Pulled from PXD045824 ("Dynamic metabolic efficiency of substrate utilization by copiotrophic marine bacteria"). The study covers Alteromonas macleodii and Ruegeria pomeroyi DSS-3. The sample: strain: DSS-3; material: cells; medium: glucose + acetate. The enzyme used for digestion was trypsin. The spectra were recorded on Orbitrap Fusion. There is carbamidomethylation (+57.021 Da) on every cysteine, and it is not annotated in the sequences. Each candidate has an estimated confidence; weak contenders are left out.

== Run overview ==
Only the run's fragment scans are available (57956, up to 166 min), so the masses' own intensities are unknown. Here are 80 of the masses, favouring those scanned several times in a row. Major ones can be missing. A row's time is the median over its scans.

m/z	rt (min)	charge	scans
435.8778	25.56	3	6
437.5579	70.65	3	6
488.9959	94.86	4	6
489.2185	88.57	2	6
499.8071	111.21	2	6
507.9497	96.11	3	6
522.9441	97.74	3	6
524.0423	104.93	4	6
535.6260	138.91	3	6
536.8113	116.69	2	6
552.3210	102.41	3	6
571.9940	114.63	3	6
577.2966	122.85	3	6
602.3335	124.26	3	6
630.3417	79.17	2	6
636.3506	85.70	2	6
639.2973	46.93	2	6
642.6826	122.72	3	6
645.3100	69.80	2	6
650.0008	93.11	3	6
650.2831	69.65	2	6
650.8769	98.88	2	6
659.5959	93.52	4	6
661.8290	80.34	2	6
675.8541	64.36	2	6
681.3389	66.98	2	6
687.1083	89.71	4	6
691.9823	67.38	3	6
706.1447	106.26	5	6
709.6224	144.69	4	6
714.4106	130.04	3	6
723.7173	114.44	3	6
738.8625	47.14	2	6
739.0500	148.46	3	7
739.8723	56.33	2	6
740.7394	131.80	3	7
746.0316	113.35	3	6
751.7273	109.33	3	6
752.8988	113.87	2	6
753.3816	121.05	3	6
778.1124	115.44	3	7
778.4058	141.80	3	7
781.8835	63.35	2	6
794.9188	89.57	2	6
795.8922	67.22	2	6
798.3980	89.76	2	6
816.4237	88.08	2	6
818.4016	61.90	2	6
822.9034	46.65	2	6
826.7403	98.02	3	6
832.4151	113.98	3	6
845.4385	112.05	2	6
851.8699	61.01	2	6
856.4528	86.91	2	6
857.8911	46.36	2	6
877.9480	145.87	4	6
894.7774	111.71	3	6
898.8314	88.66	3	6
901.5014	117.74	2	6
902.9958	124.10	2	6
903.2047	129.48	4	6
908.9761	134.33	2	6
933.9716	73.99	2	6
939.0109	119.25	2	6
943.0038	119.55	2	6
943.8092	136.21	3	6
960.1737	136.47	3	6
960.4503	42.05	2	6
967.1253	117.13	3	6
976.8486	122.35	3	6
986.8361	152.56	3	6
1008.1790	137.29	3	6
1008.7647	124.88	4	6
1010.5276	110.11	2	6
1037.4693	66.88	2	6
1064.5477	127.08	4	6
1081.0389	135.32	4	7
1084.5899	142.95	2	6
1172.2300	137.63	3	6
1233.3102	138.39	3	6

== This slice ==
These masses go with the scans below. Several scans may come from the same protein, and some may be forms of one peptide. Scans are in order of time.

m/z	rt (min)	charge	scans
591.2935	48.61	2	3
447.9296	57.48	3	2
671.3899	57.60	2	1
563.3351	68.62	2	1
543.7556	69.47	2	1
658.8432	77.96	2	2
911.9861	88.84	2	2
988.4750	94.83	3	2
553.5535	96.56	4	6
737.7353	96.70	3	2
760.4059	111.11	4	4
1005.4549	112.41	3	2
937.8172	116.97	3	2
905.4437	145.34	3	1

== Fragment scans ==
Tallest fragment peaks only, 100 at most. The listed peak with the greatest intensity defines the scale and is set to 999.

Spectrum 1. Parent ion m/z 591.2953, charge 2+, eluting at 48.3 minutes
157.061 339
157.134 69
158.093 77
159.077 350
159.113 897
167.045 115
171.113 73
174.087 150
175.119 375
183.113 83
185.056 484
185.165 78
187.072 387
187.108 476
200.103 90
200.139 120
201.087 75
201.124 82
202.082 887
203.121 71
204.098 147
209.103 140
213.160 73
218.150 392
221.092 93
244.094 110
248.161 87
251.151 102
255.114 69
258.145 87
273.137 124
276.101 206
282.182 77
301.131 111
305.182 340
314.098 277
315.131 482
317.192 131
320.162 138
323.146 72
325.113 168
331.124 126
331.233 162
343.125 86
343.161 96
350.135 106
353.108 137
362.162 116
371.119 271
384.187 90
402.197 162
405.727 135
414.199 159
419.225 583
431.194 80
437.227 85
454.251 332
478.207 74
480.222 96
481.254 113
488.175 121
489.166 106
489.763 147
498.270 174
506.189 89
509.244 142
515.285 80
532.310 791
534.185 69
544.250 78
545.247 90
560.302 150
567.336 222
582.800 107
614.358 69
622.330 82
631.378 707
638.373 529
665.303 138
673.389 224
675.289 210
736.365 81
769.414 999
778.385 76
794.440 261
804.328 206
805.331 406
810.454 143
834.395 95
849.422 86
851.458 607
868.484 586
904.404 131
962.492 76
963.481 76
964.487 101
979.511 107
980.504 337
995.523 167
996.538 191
Explained peaks:
- y2, 248.161
- y3, 305.182
- y4, 419.225
- y5, 532.310
- y6, 631.378
- y7, 794.440
- y8, 851.458
- y9, 980.504
- b2, 202.082
- b3, 331.124
- y4-17, 402.197
- y5-17, 515.285
- y5-17(2+), 258.145
- y9-18, 962.492
- y9-17, 963.481
- b2-17, 185.056
- b3-17, 314.098
- b4-17, 371.119
- b5-17, 534.185
- a2, 174.087
- GYV internal, 320.162
- EGY internal, 350.135
Best match: SNEGYVLNGTK
Posterior probability: 99%
Source protein: Acyl-CoA dehydrogenase (SPO2211, Q5LRB8)
Probably co-isolated: SVANHLNDIAK, charge 2, m/z 591.32; its peaks: b2 187.108, y2 218.150, y3 331.233, b5 509.244, y5 560.302, b6 622.330, y6 673.389, b9 964.487, y9 995.523

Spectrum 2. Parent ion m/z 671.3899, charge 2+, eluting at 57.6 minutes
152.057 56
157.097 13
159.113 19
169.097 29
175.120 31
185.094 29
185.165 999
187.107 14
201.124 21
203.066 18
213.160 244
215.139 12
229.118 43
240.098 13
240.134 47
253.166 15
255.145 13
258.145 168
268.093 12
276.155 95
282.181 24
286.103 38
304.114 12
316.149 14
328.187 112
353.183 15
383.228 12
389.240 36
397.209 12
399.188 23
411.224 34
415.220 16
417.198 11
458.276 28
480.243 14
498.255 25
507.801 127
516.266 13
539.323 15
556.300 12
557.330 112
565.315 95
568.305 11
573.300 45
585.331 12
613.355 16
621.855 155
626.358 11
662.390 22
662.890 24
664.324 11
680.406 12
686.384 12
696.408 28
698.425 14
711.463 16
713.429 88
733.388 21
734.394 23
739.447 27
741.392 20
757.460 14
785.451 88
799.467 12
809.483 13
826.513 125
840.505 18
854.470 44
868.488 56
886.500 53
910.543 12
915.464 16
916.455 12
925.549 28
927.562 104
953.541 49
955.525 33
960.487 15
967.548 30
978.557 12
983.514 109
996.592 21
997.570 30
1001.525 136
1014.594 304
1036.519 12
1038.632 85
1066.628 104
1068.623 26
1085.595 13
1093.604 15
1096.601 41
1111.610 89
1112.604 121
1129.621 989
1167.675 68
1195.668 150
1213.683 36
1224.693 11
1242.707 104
Explained peaks:
- y2, 276.155
- y3, 389.240
- y5, 557.330
- y6, 713.429
- y7, 826.513
- y8, 927.562
- y9, 1014.594
- y9(2+), 507.801
- y10, 1129.621
- y10(2+), 565.315
- y11, 1242.707
- y11(2+), 621.855
- b2, 213.160
- b3, 328.187
- b4, 415.220
- b5, 516.266
- b7, 785.451
- b9, 953.541
- b10, 1066.628
- b11, 1195.668
- y2-18, 258.145
- y5-18, 539.323
- y6-17, 696.408
- y7-17, 809.483
- y8-17, 910.543
- y9-18, 996.592
- y9-17, 997.570
- y10-18, 1111.610
- y10-17, 1112.604
- y11-18, 1224.693
- b4-18, 397.209
- b5-18, 498.255
- a2, 185.165
- a7, 757.460
- a9, 925.549
- a10, 1038.632
- a11, 1167.675
- prec-18(2+), 662.390
- PA internal, 169.097
- ID-28 internal, 201.124
- DS internal, 203.066
- TI internal, 215.139
- ID internal, 229.118
- PAL internal, 282.181
- DST-18 internal, 286.103
- DST internal, 304.114
- IDS internal, 316.149
- PALE internal, 411.224
- IDST internal, 417.198
- prec-18(2+) isotope, 662.890
Best match: VIDSTIRPALEK
Posterior probability: 99%
Source protein: Periplasmic protein thiol:disulfide oxidoreductases, DsbE subfamily (SPO2314, Q5LR18)

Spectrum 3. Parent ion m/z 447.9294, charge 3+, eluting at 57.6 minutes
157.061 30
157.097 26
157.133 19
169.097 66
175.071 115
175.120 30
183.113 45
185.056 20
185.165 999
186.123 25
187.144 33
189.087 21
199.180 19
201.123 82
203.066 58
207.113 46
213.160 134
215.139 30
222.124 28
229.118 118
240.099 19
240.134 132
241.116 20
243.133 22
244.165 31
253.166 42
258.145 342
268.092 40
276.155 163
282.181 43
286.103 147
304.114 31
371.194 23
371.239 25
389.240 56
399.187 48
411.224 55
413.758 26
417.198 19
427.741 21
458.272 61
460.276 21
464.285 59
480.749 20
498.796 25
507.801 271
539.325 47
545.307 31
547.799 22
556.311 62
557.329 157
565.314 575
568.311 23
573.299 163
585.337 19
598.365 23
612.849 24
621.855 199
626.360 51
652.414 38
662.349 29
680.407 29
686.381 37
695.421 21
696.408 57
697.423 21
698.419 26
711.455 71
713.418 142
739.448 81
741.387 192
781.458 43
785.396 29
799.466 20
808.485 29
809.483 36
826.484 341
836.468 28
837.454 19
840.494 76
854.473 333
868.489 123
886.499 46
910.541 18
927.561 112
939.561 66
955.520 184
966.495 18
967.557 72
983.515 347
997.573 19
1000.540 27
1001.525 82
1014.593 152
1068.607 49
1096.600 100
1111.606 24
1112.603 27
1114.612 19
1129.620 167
The same neutral mass as scan 2, at another charge and at about the same time. The peaks in common include that scan's y3, y5, y8, y9, y9(2+), y10, y10(2+) and y11(2+).
Explained peaks:
- y2, 276.155
- y3, 389.240
- y4, 460.276
- y5, 557.329
- y7(2+), 413.758
- y8, 927.561
- y8(2+), 464.285
- y9, 1014.593
- y9(2+), 507.801
- y10, 1129.620
- y10(2+), 565.314
- y11(2+), 621.855
- b2, 213.160
- y2-18, 258.145
- y6-18, 695.421
- y6-17, 696.408
- y7-17, 809.483
- y8-17, 910.541
- y9-17, 997.573
- y9-18(2+), 498.796
- y10-18, 1111.606
- y10-17, 1112.603
- y10-18(2+), 556.311
- y11-18(2+), 612.849
- a2, 185.165
- PA internal, 169.097
- DS-28 internal, 175.071
- DS-18 internal, 185.056
- TI-28 internal, 187.144
- ST internal, 189.087
- ID-28 internal, 201.123
- DS internal, 203.066
- TI internal, 215.139
- ID internal, 229.118
- LE internal, 243.133
- PAL internal, 282.181
- DST-18 internal, 286.103
- DST internal, 304.114
- TIR internal, 371.239
- PALE internal, 411.224
- IDST internal, 417.198
- STIR internal, 458.272
Best match: VIDSTIRPALEK
Posterior probability: 99%
Source protein: Periplasmic protein thiol:disulfide oxidoreductases, DsbE subfamily (SPO2314, Q5LR18)

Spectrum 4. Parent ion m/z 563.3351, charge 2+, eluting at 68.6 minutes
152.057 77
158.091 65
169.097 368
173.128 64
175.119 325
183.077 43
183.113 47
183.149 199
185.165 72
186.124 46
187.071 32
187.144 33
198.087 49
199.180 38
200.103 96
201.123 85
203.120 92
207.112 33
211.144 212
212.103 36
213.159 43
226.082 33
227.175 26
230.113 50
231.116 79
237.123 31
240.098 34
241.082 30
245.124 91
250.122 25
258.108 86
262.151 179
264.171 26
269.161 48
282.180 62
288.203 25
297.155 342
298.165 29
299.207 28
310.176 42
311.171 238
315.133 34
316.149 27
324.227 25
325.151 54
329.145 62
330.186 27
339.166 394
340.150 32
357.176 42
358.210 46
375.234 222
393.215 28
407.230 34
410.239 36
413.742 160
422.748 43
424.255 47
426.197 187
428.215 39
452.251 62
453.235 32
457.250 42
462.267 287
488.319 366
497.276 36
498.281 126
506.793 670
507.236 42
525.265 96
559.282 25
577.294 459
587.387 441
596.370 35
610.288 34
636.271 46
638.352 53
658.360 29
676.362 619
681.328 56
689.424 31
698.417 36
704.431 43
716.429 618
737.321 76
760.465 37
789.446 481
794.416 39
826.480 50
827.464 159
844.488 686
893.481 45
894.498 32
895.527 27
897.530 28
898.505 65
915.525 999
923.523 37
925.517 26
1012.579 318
Explained peaks:
- y1, 175.119
- y2, 262.151
- y3, 375.234
- y4, 488.319
- y5, 587.387
- y6, 716.429
- y7, 844.488
- y7(2+), 422.748
- y8, 915.525
- y9, 1012.579
- y9(2+), 506.793
- b2, 211.144
- b3, 282.180
- b4, 410.239
- b6, 638.352
- y1-17, 158.091
- y2-17, 245.124
- y3-17, 358.210
- y6-18, 698.417
- y7-18, 826.480
- y7-17, 827.464
- y7-18(2+), 413.742
- y8-17, 898.505
- y9-17(2+), 498.281
- b3-18, 264.171
- b4-17, 393.215
- a2, 183.149
- PA internal, 169.097
- LS-28 internal, 173.128
- LS-18 internal, 183.113
- VI-28 internal, 185.165
- IL-28 internal, 199.180
- AQ internal, 200.103
- LS internal, 201.123
- VI internal, 213.159
- IL internal, 227.175
- QE-28 internal, 230.113
- QE-18 internal, 240.098
- QE internal, 258.108
- PAQ internal, 297.155
- AQE internal, 329.145
- QEV-18 internal, 339.166
- QEV internal, 357.176
- PAQE internal, 426.197
- AQEV internal, 428.215
- PAQEV internal, 525.265
Best match: IPAQEVILSR
Posterior probability: 99%
Source protein: Molybdate ABC transporter, ATP-binding protein (modC, Q5LVK4)

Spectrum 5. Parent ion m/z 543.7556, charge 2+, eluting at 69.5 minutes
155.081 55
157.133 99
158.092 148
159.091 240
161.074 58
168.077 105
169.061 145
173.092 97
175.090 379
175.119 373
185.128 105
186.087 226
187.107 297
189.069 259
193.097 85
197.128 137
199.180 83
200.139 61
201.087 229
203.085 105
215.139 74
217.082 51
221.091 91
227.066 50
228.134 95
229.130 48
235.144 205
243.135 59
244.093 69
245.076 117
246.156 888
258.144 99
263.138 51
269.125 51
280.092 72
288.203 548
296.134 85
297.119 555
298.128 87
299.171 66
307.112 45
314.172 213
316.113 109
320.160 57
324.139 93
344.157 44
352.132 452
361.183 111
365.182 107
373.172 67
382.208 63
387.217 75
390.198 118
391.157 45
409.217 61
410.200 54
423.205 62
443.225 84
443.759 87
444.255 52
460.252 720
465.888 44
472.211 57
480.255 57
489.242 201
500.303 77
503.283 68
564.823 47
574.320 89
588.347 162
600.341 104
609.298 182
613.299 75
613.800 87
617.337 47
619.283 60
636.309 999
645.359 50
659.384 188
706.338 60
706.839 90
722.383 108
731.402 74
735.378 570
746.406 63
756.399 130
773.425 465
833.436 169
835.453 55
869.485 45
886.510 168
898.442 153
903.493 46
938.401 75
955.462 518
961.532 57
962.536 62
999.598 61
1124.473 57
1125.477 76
Explained peaks:
- y1, 175.119
- y2, 246.156
- y3, 361.183
- y4, 489.242
- y5, 636.309
- y6, 735.378
- y7, 898.442
- y8, 955.462
- b2, 189.069
- b3, 352.132
- y1-17, 158.092
- y2-17, 229.130
- y3-17, 344.157
- y4-17, 472.211
- y5-17, 619.283
- a2, 161.074
- a3, 324.139
- GYV internal, 320.160
Best match: MGYVFQDAR
Posterior probability: 99%
Source protein: Molybdate ABC transporter, ATP-binding protein (modC, Q5LVK4)
Probably co-isolated: AMEDAFKSTAALNEK, charge 3, m/z 542.60; its peaks: b2 203.085, y3 390.198, y4 503.283, y5 574.320, y6 645.359, y7 746.406, y8 833.436, y9 961.532

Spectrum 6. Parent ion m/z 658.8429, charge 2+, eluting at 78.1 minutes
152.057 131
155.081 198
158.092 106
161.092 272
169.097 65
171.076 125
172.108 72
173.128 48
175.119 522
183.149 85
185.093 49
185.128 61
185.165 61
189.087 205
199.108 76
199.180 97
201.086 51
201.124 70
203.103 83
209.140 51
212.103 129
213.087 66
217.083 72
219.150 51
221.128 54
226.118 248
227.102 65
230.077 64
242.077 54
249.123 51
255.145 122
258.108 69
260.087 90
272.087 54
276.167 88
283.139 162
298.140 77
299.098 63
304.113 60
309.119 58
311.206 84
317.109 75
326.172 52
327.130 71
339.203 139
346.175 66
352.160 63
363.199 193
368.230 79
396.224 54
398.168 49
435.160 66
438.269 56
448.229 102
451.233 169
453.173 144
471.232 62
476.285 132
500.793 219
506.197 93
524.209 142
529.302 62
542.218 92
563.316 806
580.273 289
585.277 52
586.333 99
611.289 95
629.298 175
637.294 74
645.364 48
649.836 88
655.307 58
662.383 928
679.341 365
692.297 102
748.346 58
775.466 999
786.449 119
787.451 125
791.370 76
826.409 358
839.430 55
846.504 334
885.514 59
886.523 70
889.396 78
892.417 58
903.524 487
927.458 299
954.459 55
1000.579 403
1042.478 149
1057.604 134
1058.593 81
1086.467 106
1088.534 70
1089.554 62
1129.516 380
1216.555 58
Explained peaks:
- y1, 175.119
- y2, 276.167
- y3, 363.199
- y4, 476.285
- y5, 563.316
- y6, 662.383
- y7, 775.466
- y8, 846.504
- y9, 903.524
- y10, 1000.579
- y10(2+), 500.793
- y11, 1057.604
- y11(2+), 529.302
- b3, 260.087
- b4, 317.109
- b7, 542.218
- b8, 655.307
- y1-17, 158.092
- y3-17, 346.175
- y9-18, 885.514
- b3-18, 242.077
- b4-18, 299.098
- b6-18, 453.173
- b7-18, 524.209
- b8-18, 637.294
- prec-18(2+), 649.836
- GP internal, 155.081
- SL-28 internal, 173.128
- AL internal, 185.128
- SL internal, 201.124
- GPG internal, 212.103
- PGA internal, 226.118
- GDG internal, 230.077
- GPGA internal, 283.139
- GDGP internal, 327.130
- PGAL internal, 339.203
- PGALV internal, 438.269
Best match: SGDGPGALVSLSTR
Posterior probability: 98%
Source protein: Molybdate ABC transporter, ATP-binding protein (modC, Q5LVK4)
Probably co-isolated: TSSDTFVEFER, charge 2, m/z 659.30; its peaks: b2 189.087, y3 451.233, y4 580.273, y5 679.341, y6 826.409, y7 927.458, y8 1042.478, y9 1129.516, y10 1216.555

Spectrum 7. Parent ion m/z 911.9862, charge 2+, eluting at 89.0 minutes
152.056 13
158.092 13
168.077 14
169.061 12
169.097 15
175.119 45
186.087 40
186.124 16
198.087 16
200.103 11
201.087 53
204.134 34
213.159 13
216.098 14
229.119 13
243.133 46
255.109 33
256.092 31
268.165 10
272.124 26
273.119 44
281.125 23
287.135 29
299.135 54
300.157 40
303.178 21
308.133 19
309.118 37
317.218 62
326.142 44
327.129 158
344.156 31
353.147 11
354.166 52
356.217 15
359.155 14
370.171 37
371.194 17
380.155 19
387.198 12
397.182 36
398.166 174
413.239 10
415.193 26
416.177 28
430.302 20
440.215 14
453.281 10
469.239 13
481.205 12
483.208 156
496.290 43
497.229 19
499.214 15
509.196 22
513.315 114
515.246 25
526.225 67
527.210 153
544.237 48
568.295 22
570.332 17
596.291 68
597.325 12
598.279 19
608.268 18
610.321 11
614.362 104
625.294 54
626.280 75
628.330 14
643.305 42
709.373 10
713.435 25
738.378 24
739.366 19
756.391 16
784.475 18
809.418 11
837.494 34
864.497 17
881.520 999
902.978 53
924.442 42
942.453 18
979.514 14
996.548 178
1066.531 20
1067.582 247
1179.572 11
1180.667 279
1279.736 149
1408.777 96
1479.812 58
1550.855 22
Explained peaks:
- y1, 175.119
- y3, 303.178
- y5, 513.315
- y6, 614.362
- y7, 713.435
- y8, 784.475
- y9, 881.520
- y10, 996.548
- y11, 1067.582
- y12, 1180.667
- y13, 1279.736
- y14, 1408.777
- y15, 1479.812
- y16, 1550.855
- b2, 186.087
- b3, 273.119
- b4, 344.156
- b5, 415.193
- b6, 544.237
- b7, 643.305
- b8, 756.391
- b10, 942.453
- y5-17, 496.290
- y9-17, 864.497
- y10-17, 979.514
- b2-18, 168.077
- b2-17, 169.061
- b3-18, 255.109
- b3-17, 256.092
- b4-18, 326.142
- b4-17, 327.129
- b5-18, 397.182
- b5-17, 398.166
- b6-18, 526.225
- b6-17, 527.210
- b7-18, 625.294
- b7-17, 626.280
- b8-18, 738.378
- b8-17, 739.366
- b9-18, 809.418
- b10-18, 924.442
- a2, 158.092
- a5, 387.198
- prec-18(2+), 902.978
- PA internal, 169.097
- GSA-18 internal, 198.087
- AE internal, 201.087
- VL internal, 213.159
- GSA internal, 216.098
- EV internal, 229.119
- PAV internal, 268.165
- AAE internal, 272.124
- GSAA internal, 287.135
- AEV internal, 300.157
- SAAE internal, 359.155
- AAEV internal, 371.194
- AEVL internal, 413.239
Best match: QGSAAEVLADPAVTPLGAR
Posterior probability: 99%
Source protein: Molybdate ABC transporter, ATP-binding protein (modC, Q5LVK4)

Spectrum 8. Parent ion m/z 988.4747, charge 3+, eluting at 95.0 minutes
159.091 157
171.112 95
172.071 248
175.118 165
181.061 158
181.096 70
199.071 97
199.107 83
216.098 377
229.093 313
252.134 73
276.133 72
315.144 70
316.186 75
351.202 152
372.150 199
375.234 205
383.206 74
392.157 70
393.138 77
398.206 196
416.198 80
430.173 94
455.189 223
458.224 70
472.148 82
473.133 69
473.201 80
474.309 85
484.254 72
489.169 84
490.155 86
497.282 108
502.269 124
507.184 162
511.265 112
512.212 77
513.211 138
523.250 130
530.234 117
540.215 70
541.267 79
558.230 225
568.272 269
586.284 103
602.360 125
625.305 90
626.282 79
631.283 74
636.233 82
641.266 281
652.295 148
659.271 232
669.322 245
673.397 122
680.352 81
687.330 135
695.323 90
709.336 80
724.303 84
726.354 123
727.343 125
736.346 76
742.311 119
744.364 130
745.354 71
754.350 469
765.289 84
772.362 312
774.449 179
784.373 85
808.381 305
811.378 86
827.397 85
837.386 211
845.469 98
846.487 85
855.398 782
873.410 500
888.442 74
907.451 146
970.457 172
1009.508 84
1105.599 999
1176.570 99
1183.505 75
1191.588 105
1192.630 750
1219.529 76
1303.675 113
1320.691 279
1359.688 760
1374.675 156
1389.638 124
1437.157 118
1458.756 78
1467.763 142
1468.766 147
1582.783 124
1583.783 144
Explained peaks:
- y3, 351.202
- y5, 523.250
- y6, 652.295
- y8, 808.381
- y9, 907.451
- y12, 1191.588
- y14, 1359.688
- y14(2+), 680.352
- y15, 1458.756
- y26(2+), 1374.675
- b2, 216.098
- b2-17, 199.071
- b9-17, 970.457
Best match: SQPTAQVQFDDCKVPAGNLVGVEGDGFK
Posterior probability: 90%
Source protein: Acyl-CoA dehydrogenase (SPO2211, Q5LRB8)

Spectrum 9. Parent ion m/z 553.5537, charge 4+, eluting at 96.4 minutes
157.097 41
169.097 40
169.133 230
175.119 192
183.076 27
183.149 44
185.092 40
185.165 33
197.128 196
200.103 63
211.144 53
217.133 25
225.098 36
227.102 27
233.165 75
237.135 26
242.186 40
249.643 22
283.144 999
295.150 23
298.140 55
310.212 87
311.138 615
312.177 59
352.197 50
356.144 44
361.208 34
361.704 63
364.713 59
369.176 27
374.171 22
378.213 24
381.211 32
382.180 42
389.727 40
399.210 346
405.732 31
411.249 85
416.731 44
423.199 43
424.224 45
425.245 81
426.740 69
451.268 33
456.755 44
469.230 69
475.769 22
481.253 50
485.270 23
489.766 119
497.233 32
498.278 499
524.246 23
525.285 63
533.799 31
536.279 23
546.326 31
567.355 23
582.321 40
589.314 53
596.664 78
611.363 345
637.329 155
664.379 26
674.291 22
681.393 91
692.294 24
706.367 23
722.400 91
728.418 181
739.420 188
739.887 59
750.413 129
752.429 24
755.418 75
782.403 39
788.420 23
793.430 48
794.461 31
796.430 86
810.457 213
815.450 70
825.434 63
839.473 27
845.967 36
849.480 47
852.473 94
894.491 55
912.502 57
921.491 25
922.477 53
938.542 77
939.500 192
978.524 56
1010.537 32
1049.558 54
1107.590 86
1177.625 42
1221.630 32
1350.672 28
Explained peaks:
- y1, 175.119
- y2, 312.177
- y3, 399.210
- y4, 498.278
- y4(2+), 249.643
- y5, 611.363
- y6, 739.420
- y7, 810.457
- y7(2+), 405.732
- y8, 939.500
- y9, 1010.537
- y10, 1107.590
- y11, 1221.630
- y12, 1350.672
- y13(2+), 739.887
- y14(2+), 796.430
- y15(2+), 845.967
- y16(2+), 894.491
- y16(3+), 596.664
- b2, 311.138
- b3, 424.224
- y2-17, 295.150
- y3-17, 382.180
- y4-17, 481.253
- y6-17, 722.400
- y6-18(2+), 361.208
- y6-17(2+), 361.704
- y7-17, 793.430
- y8-18, 921.491
- y8-17, 922.477
- a2, 283.144
- PA internal, 169.097
- PV-28 internal, 169.133
- LP-28 internal, 183.149
- PV internal, 197.128
- AQ internal, 200.103
- LP internal, 211.144
- SH internal, 225.098
- LK internal, 242.186
- PAE internal, 298.140
- LPV internal, 310.212
- PAEA internal, 369.176
- LKEN internal, 485.270
- PAEAQ internal, 497.233
- PVLKEN internal, 681.393
Best match: YFLPVLKENPAEAQIVSHR
Posterior probability: 99%
Source protein: Proline--tRNA ligase (proS, Q5LUD3)

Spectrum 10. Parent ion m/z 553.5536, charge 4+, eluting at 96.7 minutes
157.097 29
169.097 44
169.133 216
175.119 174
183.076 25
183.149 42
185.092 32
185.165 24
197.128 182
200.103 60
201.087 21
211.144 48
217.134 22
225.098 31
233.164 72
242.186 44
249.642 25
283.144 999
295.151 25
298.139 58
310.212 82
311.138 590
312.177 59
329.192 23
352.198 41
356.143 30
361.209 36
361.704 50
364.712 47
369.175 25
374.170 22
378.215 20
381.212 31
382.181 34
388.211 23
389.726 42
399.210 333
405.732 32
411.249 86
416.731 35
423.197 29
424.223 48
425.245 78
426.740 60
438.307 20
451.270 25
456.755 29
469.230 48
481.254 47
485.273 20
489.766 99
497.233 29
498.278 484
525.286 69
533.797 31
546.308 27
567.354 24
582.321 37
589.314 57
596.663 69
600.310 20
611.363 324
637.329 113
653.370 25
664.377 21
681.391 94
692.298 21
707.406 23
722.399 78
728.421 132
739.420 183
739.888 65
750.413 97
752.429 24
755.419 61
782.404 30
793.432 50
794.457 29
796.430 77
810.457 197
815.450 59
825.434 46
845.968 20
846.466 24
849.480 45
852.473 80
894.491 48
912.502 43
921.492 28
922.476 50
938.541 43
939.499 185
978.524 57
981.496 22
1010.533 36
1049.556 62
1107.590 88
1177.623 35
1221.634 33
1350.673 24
The same precursor as scan 9 and at about the same time. Recurring here: that scan's y10, y11, y12, y13(2+), y14(2+), y15(2+), y16(2+) and y16(3+).
Explained peaks:
- y1, 175.119
- y2, 312.177
- y3, 399.210
- y4, 498.278
- y4(2+), 249.642
- y5, 611.363
- y6, 739.420
- y7, 810.457
- y7(2+), 405.732
- y8, 939.499
- y9, 1010.533
- y10, 1107.590
- y11, 1221.634
- y12, 1350.673
- y13(2+), 739.888
- y14(2+), 796.430
- y15(2+), 845.968
- y16(2+), 894.491
- y16(3+), 596.663
- b2, 311.138
- b3, 424.223
- y2-17, 295.151
- y3-17, 382.181
- y4-17, 481.254
- y6-17, 722.399
- y6-18(2+), 361.209
- y6-17(2+), 361.704
- y7-17, 793.432
- y8-18, 921.492
- y8-17, 922.476
- a2, 283.144
- PA internal, 169.097
- PV-28 internal, 169.133
- AE-18 internal, 183.076
- LP-28 internal, 183.149
- PV internal, 197.128
- AQ internal, 200.103
- AE internal, 201.087
- LP internal, 211.144
- SH internal, 225.098
- LK internal, 242.186
- PAE internal, 298.139
- LPV internal, 310.212
- PAEA internal, 369.175
- PVLK internal, 438.307
- LKEN internal, 485.273
- PAEAQ internal, 497.233
- PVLKEN internal, 681.391
- y15(2+) isotope, 846.466
Best match: YFLPVLKENPAEAQIVSHR
Posterior probability: 99%
Source protein: Proline--tRNA ligase (proS, Q5LUD3)

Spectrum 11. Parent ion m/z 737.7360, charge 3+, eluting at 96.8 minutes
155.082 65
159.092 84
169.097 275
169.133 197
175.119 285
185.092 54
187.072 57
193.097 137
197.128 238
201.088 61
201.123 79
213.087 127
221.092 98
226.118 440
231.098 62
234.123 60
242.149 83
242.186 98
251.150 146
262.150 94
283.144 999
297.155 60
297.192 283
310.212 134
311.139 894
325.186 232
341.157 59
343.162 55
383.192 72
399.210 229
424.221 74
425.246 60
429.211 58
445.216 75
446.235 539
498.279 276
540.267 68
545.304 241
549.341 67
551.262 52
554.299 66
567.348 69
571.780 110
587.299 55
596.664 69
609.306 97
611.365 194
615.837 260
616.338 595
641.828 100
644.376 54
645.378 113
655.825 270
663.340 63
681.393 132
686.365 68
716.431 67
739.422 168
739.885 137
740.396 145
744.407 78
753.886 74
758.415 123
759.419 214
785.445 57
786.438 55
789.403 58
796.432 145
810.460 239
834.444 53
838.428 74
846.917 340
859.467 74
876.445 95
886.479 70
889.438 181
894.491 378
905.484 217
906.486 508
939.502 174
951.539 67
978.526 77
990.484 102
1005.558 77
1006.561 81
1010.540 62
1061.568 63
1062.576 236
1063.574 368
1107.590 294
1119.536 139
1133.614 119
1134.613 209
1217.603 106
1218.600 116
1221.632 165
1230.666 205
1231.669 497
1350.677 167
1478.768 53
Same neutral mass as scan 9, in a different charge state and at about the same time. The peaks in common include that scan's y9, y10, y11, y12, y13(2+), y14(2+), y16(2+) and y16(3+).
Explained peaks:
- y1, 175.119
- y3, 399.210
- y4, 498.279
- y5, 611.365
- y6, 739.422
- y7, 810.460
- y8, 939.502
- y9, 1010.540
- y10, 1107.590
- y10(2+), 554.299
- y11, 1221.632
- y12, 1350.677
- y13, 1478.768
- y13(2+), 739.885
- y14(2+), 796.432
- y16(2+), 894.491
- y16(3+), 596.664
- b2, 311.139
- b3, 424.221
- a2, 283.144
- LPV internal, 310.212
- PVLKE internal, 567.348
- PVLKEN internal, 681.393
Best match: YFLPVLKENPAEAQIVSHR
Posterior probability: 99%
Source protein: Proline--tRNA ligase (proS, Q5LUD3)

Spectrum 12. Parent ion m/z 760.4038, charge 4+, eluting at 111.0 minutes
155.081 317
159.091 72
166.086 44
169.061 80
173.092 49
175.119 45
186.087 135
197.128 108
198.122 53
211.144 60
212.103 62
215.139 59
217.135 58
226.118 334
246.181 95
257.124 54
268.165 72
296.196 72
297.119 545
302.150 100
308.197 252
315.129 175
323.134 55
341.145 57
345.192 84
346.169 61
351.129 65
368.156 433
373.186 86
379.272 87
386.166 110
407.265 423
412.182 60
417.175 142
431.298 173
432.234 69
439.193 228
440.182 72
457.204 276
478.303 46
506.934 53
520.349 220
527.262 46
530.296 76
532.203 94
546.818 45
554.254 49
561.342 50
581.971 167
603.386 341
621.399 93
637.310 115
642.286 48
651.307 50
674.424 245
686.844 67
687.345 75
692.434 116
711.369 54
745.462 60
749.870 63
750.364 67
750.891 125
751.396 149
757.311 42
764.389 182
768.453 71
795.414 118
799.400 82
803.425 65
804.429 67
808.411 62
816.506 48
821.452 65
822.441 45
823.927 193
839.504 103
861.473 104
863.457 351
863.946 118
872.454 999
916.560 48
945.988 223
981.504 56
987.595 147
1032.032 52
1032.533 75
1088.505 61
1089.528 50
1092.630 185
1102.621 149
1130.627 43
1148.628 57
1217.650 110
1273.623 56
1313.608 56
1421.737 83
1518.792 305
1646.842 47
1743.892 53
Explained peaks:
- y2, 246.181
- y4, 431.298
- y8, 916.560
- y9, 987.595
- y10, 1102.621
- y11, 1217.650
- y13, 1421.737
- y13(2+), 711.369
- y14, 1518.792
- y14(3+), 506.934
- y15(2+), 795.414
- y16, 1646.842
- y16(2+), 823.927
- y17, 1743.892
- y17(2+), 872.454
- y17(3+), 581.971
- y18(2+), 945.988
- y19(2+), 981.504
- y20(2+), 1032.032
- y25(3+), 861.473
- b3, 315.129
- b4, 386.166
- b5, 457.204
- b6, 554.254
- b7, 651.307
- b8, 764.389
- b9, 863.457
- b12, 1148.628
- y14-18(2+), 750.891
- y17-17(2+), 863.946
- b2-18, 169.061
- b3-18, 297.119
- b4-18, 368.156
- b5-18, 439.193
- b5-17, 440.182
- b12-18, 1130.627
- PG internal, 155.081
- TA internal, 173.092
- GQ internal, 186.087
- LT-18 internal, 197.128
- PL internal, 211.144
- LT internal, 215.139
- PGA internal, 226.118
- GQA internal, 257.124
- FPG internal, 302.150
- PPL internal, 308.197
- AFPG internal, 373.186
- PPLV internal, 407.265
- PGFD internal, 417.175
- PPLVL internal, 520.349
- PGAPGF internal, 527.262
- PGFDD internal, 532.203
- PPLVLT internal, 621.399
- y14-18(2+) isotope, 751.396
- y20(2+) isotope, 1032.533
Best match: EGQAAPPLVLTAFPGAPGFDDATLRDGKVK
Posterior probability: 99%
Source protein: Periplasmic protein thiol:disulfide oxidoreductases, DsbE subfamily (SPO2314, Q5LR18)

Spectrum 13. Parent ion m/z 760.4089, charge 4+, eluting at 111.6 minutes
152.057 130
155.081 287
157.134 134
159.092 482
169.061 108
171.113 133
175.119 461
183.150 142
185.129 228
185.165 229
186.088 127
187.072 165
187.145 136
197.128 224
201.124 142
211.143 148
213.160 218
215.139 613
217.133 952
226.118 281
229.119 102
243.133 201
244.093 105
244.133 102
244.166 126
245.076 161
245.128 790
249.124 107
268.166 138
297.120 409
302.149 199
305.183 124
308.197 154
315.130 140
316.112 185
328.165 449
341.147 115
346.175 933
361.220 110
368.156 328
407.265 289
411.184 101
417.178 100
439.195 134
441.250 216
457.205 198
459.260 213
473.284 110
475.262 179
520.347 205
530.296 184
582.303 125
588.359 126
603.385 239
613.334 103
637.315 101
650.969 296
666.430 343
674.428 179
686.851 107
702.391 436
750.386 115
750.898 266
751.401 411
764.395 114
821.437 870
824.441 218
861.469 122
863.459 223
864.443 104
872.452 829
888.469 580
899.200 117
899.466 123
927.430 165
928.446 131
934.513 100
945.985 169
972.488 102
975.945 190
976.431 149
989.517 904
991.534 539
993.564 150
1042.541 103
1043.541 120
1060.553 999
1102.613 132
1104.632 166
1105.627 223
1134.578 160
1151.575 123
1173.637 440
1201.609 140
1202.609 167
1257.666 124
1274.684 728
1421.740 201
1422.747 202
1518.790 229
The same precursor as scan 12. The peaks in common include scan 12's b8, b9, y10, y13, y14, y17(2+), y18(2+) and y25(3+).
Explained peaks:
- y10, 1102.613
- y13, 1421.740
- y14, 1518.790
- y17(2+), 872.452
- y18(2+), 945.985
- y25(3+), 861.469
- b2, 187.072
- b3, 315.130
- b5, 457.205
- b8, 764.395
- b9, 863.459
- y14-18(2+), 750.898
- y19-18(2+), 972.488
- b2-18, 169.061
- b3-18, 297.120
- b4-18, 368.156
- b5-18, 439.195
- b11-17, 1060.553
- y14-18(2+) isotope, 751.401
- y13 isotope, 1422.747
Best match: EGQAAPPLVLTAFPGAPGFDDATLRDGKVK
Posterior probability: 90%
Source protein: Periplasmic protein thiol:disulfide oxidoreductases, DsbE subfamily (SPO2314, Q5LR18)

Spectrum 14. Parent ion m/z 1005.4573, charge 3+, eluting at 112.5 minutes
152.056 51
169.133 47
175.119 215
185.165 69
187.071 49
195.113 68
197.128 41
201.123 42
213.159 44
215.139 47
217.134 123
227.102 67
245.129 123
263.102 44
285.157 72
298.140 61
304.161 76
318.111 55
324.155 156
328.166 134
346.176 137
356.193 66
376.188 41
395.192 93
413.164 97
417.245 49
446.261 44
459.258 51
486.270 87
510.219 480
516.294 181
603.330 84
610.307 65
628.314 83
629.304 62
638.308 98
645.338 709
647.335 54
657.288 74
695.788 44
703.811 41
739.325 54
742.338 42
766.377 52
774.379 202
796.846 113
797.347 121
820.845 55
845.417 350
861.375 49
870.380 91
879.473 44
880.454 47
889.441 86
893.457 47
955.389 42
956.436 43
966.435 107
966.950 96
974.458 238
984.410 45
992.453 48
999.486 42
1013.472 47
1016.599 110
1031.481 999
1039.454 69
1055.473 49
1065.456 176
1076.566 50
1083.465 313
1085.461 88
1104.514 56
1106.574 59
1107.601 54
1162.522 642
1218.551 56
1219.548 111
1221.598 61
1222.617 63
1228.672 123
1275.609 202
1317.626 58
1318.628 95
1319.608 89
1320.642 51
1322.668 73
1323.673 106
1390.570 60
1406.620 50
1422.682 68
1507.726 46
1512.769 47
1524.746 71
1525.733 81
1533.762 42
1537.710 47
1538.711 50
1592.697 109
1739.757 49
Explained peaks:
- y1, 175.119
- y2, 304.161
- y3, 417.245
- y5, 645.338
- y6, 774.379
- y7, 845.417
- y8, 974.458
- y9, 1031.481
- y10, 1162.522
- y11, 1275.609
- y12, 1422.682
- y13, 1537.710
- y17(2+), 966.435
- b2, 213.159
- b5, 638.308
- b9, 1083.465
- b12, 1406.620
- b12(2+), 703.811
- b13(2+), 739.325
- b14, 1592.697
- b14(2+), 796.846
- b15, 1739.757
- b15(2+), 870.380
- b17(2+), 992.453
- b19(2+), 1085.461
- y5-17, 628.314
- y8-18, 956.436
- y9-18, 1013.472
- y11-18(2+), 629.304
- b9-18, 1065.456
- b15-18(2+), 861.375
- a2, 185.165
- a9, 1055.473
- AD internal, 187.071
- PP internal, 195.113
- PE internal, 227.102
- DF internal, 263.102
- PEA internal, 298.140
- MGE internal, 318.111
- PPE internal, 324.155
- DFL internal, 376.188
- PPEA internal, 395.192
- PEAD internal, 413.164
- PPEAD internal, 510.219
- PPEADF internal, 657.288
- b14(2+) isotope, 797.347
- y13 isotope, 1538.711
Best match: VLQCHPSCTPPEADFLMGEAEPMLER
Posterior probability: 99%
Source protein: S-adenosyl-L-methionine methyltransferase (SPO0549, Q5LVZ5)

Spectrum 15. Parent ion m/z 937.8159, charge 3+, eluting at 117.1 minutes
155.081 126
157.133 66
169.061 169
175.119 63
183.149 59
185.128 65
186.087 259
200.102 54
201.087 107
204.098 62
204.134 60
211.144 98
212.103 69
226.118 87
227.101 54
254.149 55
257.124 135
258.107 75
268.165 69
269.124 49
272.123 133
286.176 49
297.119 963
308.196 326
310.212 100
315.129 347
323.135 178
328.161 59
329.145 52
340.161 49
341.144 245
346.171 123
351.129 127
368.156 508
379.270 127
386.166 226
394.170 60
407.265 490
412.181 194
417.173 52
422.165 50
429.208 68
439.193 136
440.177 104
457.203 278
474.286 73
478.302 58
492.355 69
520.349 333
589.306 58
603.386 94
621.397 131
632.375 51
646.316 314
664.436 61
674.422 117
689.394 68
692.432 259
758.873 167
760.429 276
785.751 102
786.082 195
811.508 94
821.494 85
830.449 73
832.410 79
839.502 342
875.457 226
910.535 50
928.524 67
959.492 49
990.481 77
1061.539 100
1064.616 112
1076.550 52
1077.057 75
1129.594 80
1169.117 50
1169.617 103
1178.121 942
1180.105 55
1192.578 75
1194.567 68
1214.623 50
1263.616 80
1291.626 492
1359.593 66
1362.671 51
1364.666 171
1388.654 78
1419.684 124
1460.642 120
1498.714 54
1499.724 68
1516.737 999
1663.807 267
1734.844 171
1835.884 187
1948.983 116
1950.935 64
Compared with scan 12, this peptide measures about 227.16 Da lighter. Recurring here: that scan's b3, b4 and b5. Shifted by that mass: scan 12's y4 to 204.134 (y2 here), y8 to 689.394 (y6 here), y9 to 760.429 (y7 here), y10 to 875.457 (y8 here), y11 to 990.481 (y9 here).
Explained peaks:
- y2, 204.134
- y6, 689.394
- y7, 760.429
- y8, 875.457
- y9, 990.481
- y11, 1194.567
- y12, 1291.626
- y12(2+), 646.316
- y13, 1362.671
- y14, 1419.684
- y15, 1516.737
- y15(2+), 758.873
- y16, 1663.807
- y16(2+), 832.410
- y17, 1734.844
- y18, 1835.884
- y19, 1948.983
- y22(2+), 1129.594
- y23(2+), 1178.121
- b3, 315.129
- b4, 386.166
- b5, 457.203
- y15-18, 1498.714
- y23-18(2+), 1169.117
- y23-17(2+), 1169.617
- b2-18, 169.061
- b3-18, 297.119
- b4-18, 368.156
- b5-18, 439.193
- b5-17, 440.177
- a5, 429.208
- PG internal, 155.081
- PL-28 internal, 183.149
- GQ internal, 186.087
- QA internal, 200.102
- PL internal, 211.144
- PGA internal, 226.118
- GQA internal, 257.124
- LTA-18 internal, 268.165
- LTA internal, 286.176
- PPL internal, 308.196
- PLV internal, 310.212
- GQAA internal, 328.161
- PPLV internal, 407.265
- PGFD internal, 417.173
- PPLVL internal, 520.349
- PPLVLT internal, 621.397
- y15-18 isotope, 1499.724
Best match: EGQAAPPLVLTAFPGAPGFDDATLRDGK
Posterior probability: 99%
Source protein: Periplasmic protein thiol:disulfide oxidoreductases, DsbE subfamily (SPO2314, Q5LR18)

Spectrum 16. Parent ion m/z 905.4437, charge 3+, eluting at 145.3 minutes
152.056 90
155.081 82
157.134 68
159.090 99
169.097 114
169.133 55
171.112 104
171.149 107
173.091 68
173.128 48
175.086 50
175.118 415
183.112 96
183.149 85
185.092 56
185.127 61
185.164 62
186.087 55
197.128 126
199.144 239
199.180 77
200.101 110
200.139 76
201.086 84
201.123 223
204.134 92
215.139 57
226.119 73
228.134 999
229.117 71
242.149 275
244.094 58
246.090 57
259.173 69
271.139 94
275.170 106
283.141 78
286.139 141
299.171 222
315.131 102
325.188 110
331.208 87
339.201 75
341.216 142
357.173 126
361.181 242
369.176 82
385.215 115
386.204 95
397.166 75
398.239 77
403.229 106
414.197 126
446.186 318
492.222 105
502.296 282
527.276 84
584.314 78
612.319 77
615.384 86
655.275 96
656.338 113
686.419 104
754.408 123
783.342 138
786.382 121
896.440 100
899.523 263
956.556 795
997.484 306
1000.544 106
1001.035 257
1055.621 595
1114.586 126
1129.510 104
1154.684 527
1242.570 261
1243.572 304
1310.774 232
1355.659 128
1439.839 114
Explained peaks:
- y1, 175.118
- y3, 361.181
- y4, 492.222
- y5, 655.275
- y6, 783.342
- y7, 896.440
- y8, 997.484
- y10, 1242.570
- y11, 1355.659
- y23(2+), 1243.572
- b2, 228.134
- b3, 341.216
- a2, 200.139
- GAA internal, 200.101
- LGA internal, 242.149
- AAQ internal, 271.139
- NIA internal, 299.171
- NIAS internal, 386.204
Best match: LNIASCSLGAAQTALNMTLQYMGER via the M+1 peak
Posterior probability: 90%
Source protein: Acyl-CoA dehydrogenase (SPO2211, Q5LRB8)

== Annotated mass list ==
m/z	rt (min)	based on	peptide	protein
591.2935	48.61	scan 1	SNEGYVLNGTK	Acyl-CoA dehydrogenase (Q5LRB8)
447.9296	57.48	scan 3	VIDSTIRPALEK	Periplasmic protein thiol:disulfide oxidoreductases, DsbE subfamily (Q5LR18)
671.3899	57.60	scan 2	VIDSTIRPALEK	Periplasmic protein thiol:disulfide oxidoreductases, DsbE subfamily (Q5LR18)
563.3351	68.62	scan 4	IPAQEVILSR	modC
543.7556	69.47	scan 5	MGYVFQDAR	modC
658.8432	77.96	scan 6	SGDGPGALVSLSTR	modC
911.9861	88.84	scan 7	QGSAAEVLADPAVTPLGAR	modC
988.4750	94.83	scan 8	SQPTAQVQFDDCKVPAGNLVGVEGDGFK	Acyl-CoA dehydrogenase (Q5LRB8)
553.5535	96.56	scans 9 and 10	YFLPVLKENPAEAQIVSHR	proS
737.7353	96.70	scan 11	YFLPVLKENPAEAQIVSHR	proS
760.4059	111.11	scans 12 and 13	EGQAAPPLVLTAFPGAPGFDDATLRDGKVK	Periplasmic protein thiol:disulfide oxidoreductases, DsbE subfamily (Q5LR18)
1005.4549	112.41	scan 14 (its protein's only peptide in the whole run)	VLQCHPSCTPPEADFLMGEAEPMLER	S-adenosyl-L-methionine methyltransferase (Q5LVZ5) (rests on one peptide)
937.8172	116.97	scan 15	EGQAAPPLVLTAFPGAPGFDDATLRDGK	Periplasmic protein thiol:disulfide oxidoreductases, DsbE subfamily (Q5LR18)
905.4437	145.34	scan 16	LNIASCSLGAAQTALNMTLQYMGER via the M+1 peak	Acyl-CoA dehydrogenase (Q5LRB8)

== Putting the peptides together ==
- Scans 1, 8 and 16: 3 peptides of Acyl-CoA dehydrogenase (SPO2211, Q5LRB8). These scans cover residues 143-153, 204-231 and 242-266 of its 380 residues.
- Scans 2, 3, 12, 13 and 15: 3 peptides of Periplasmic protein thiol:disulfide oxidoreductases, DsbE subfamily (SPO2314, Q5LR18). These scans cover residues 39-68 and 164-175 of its 179 residues.
- Scans 4, 5, 6 and 7: 4 peptides of Molybdate ABC transporter, ATP-binding protein (modC, Q5LVK4). These scans cover residues 78-86, 213-231, 276-285 and 306-319 of its 359 residues.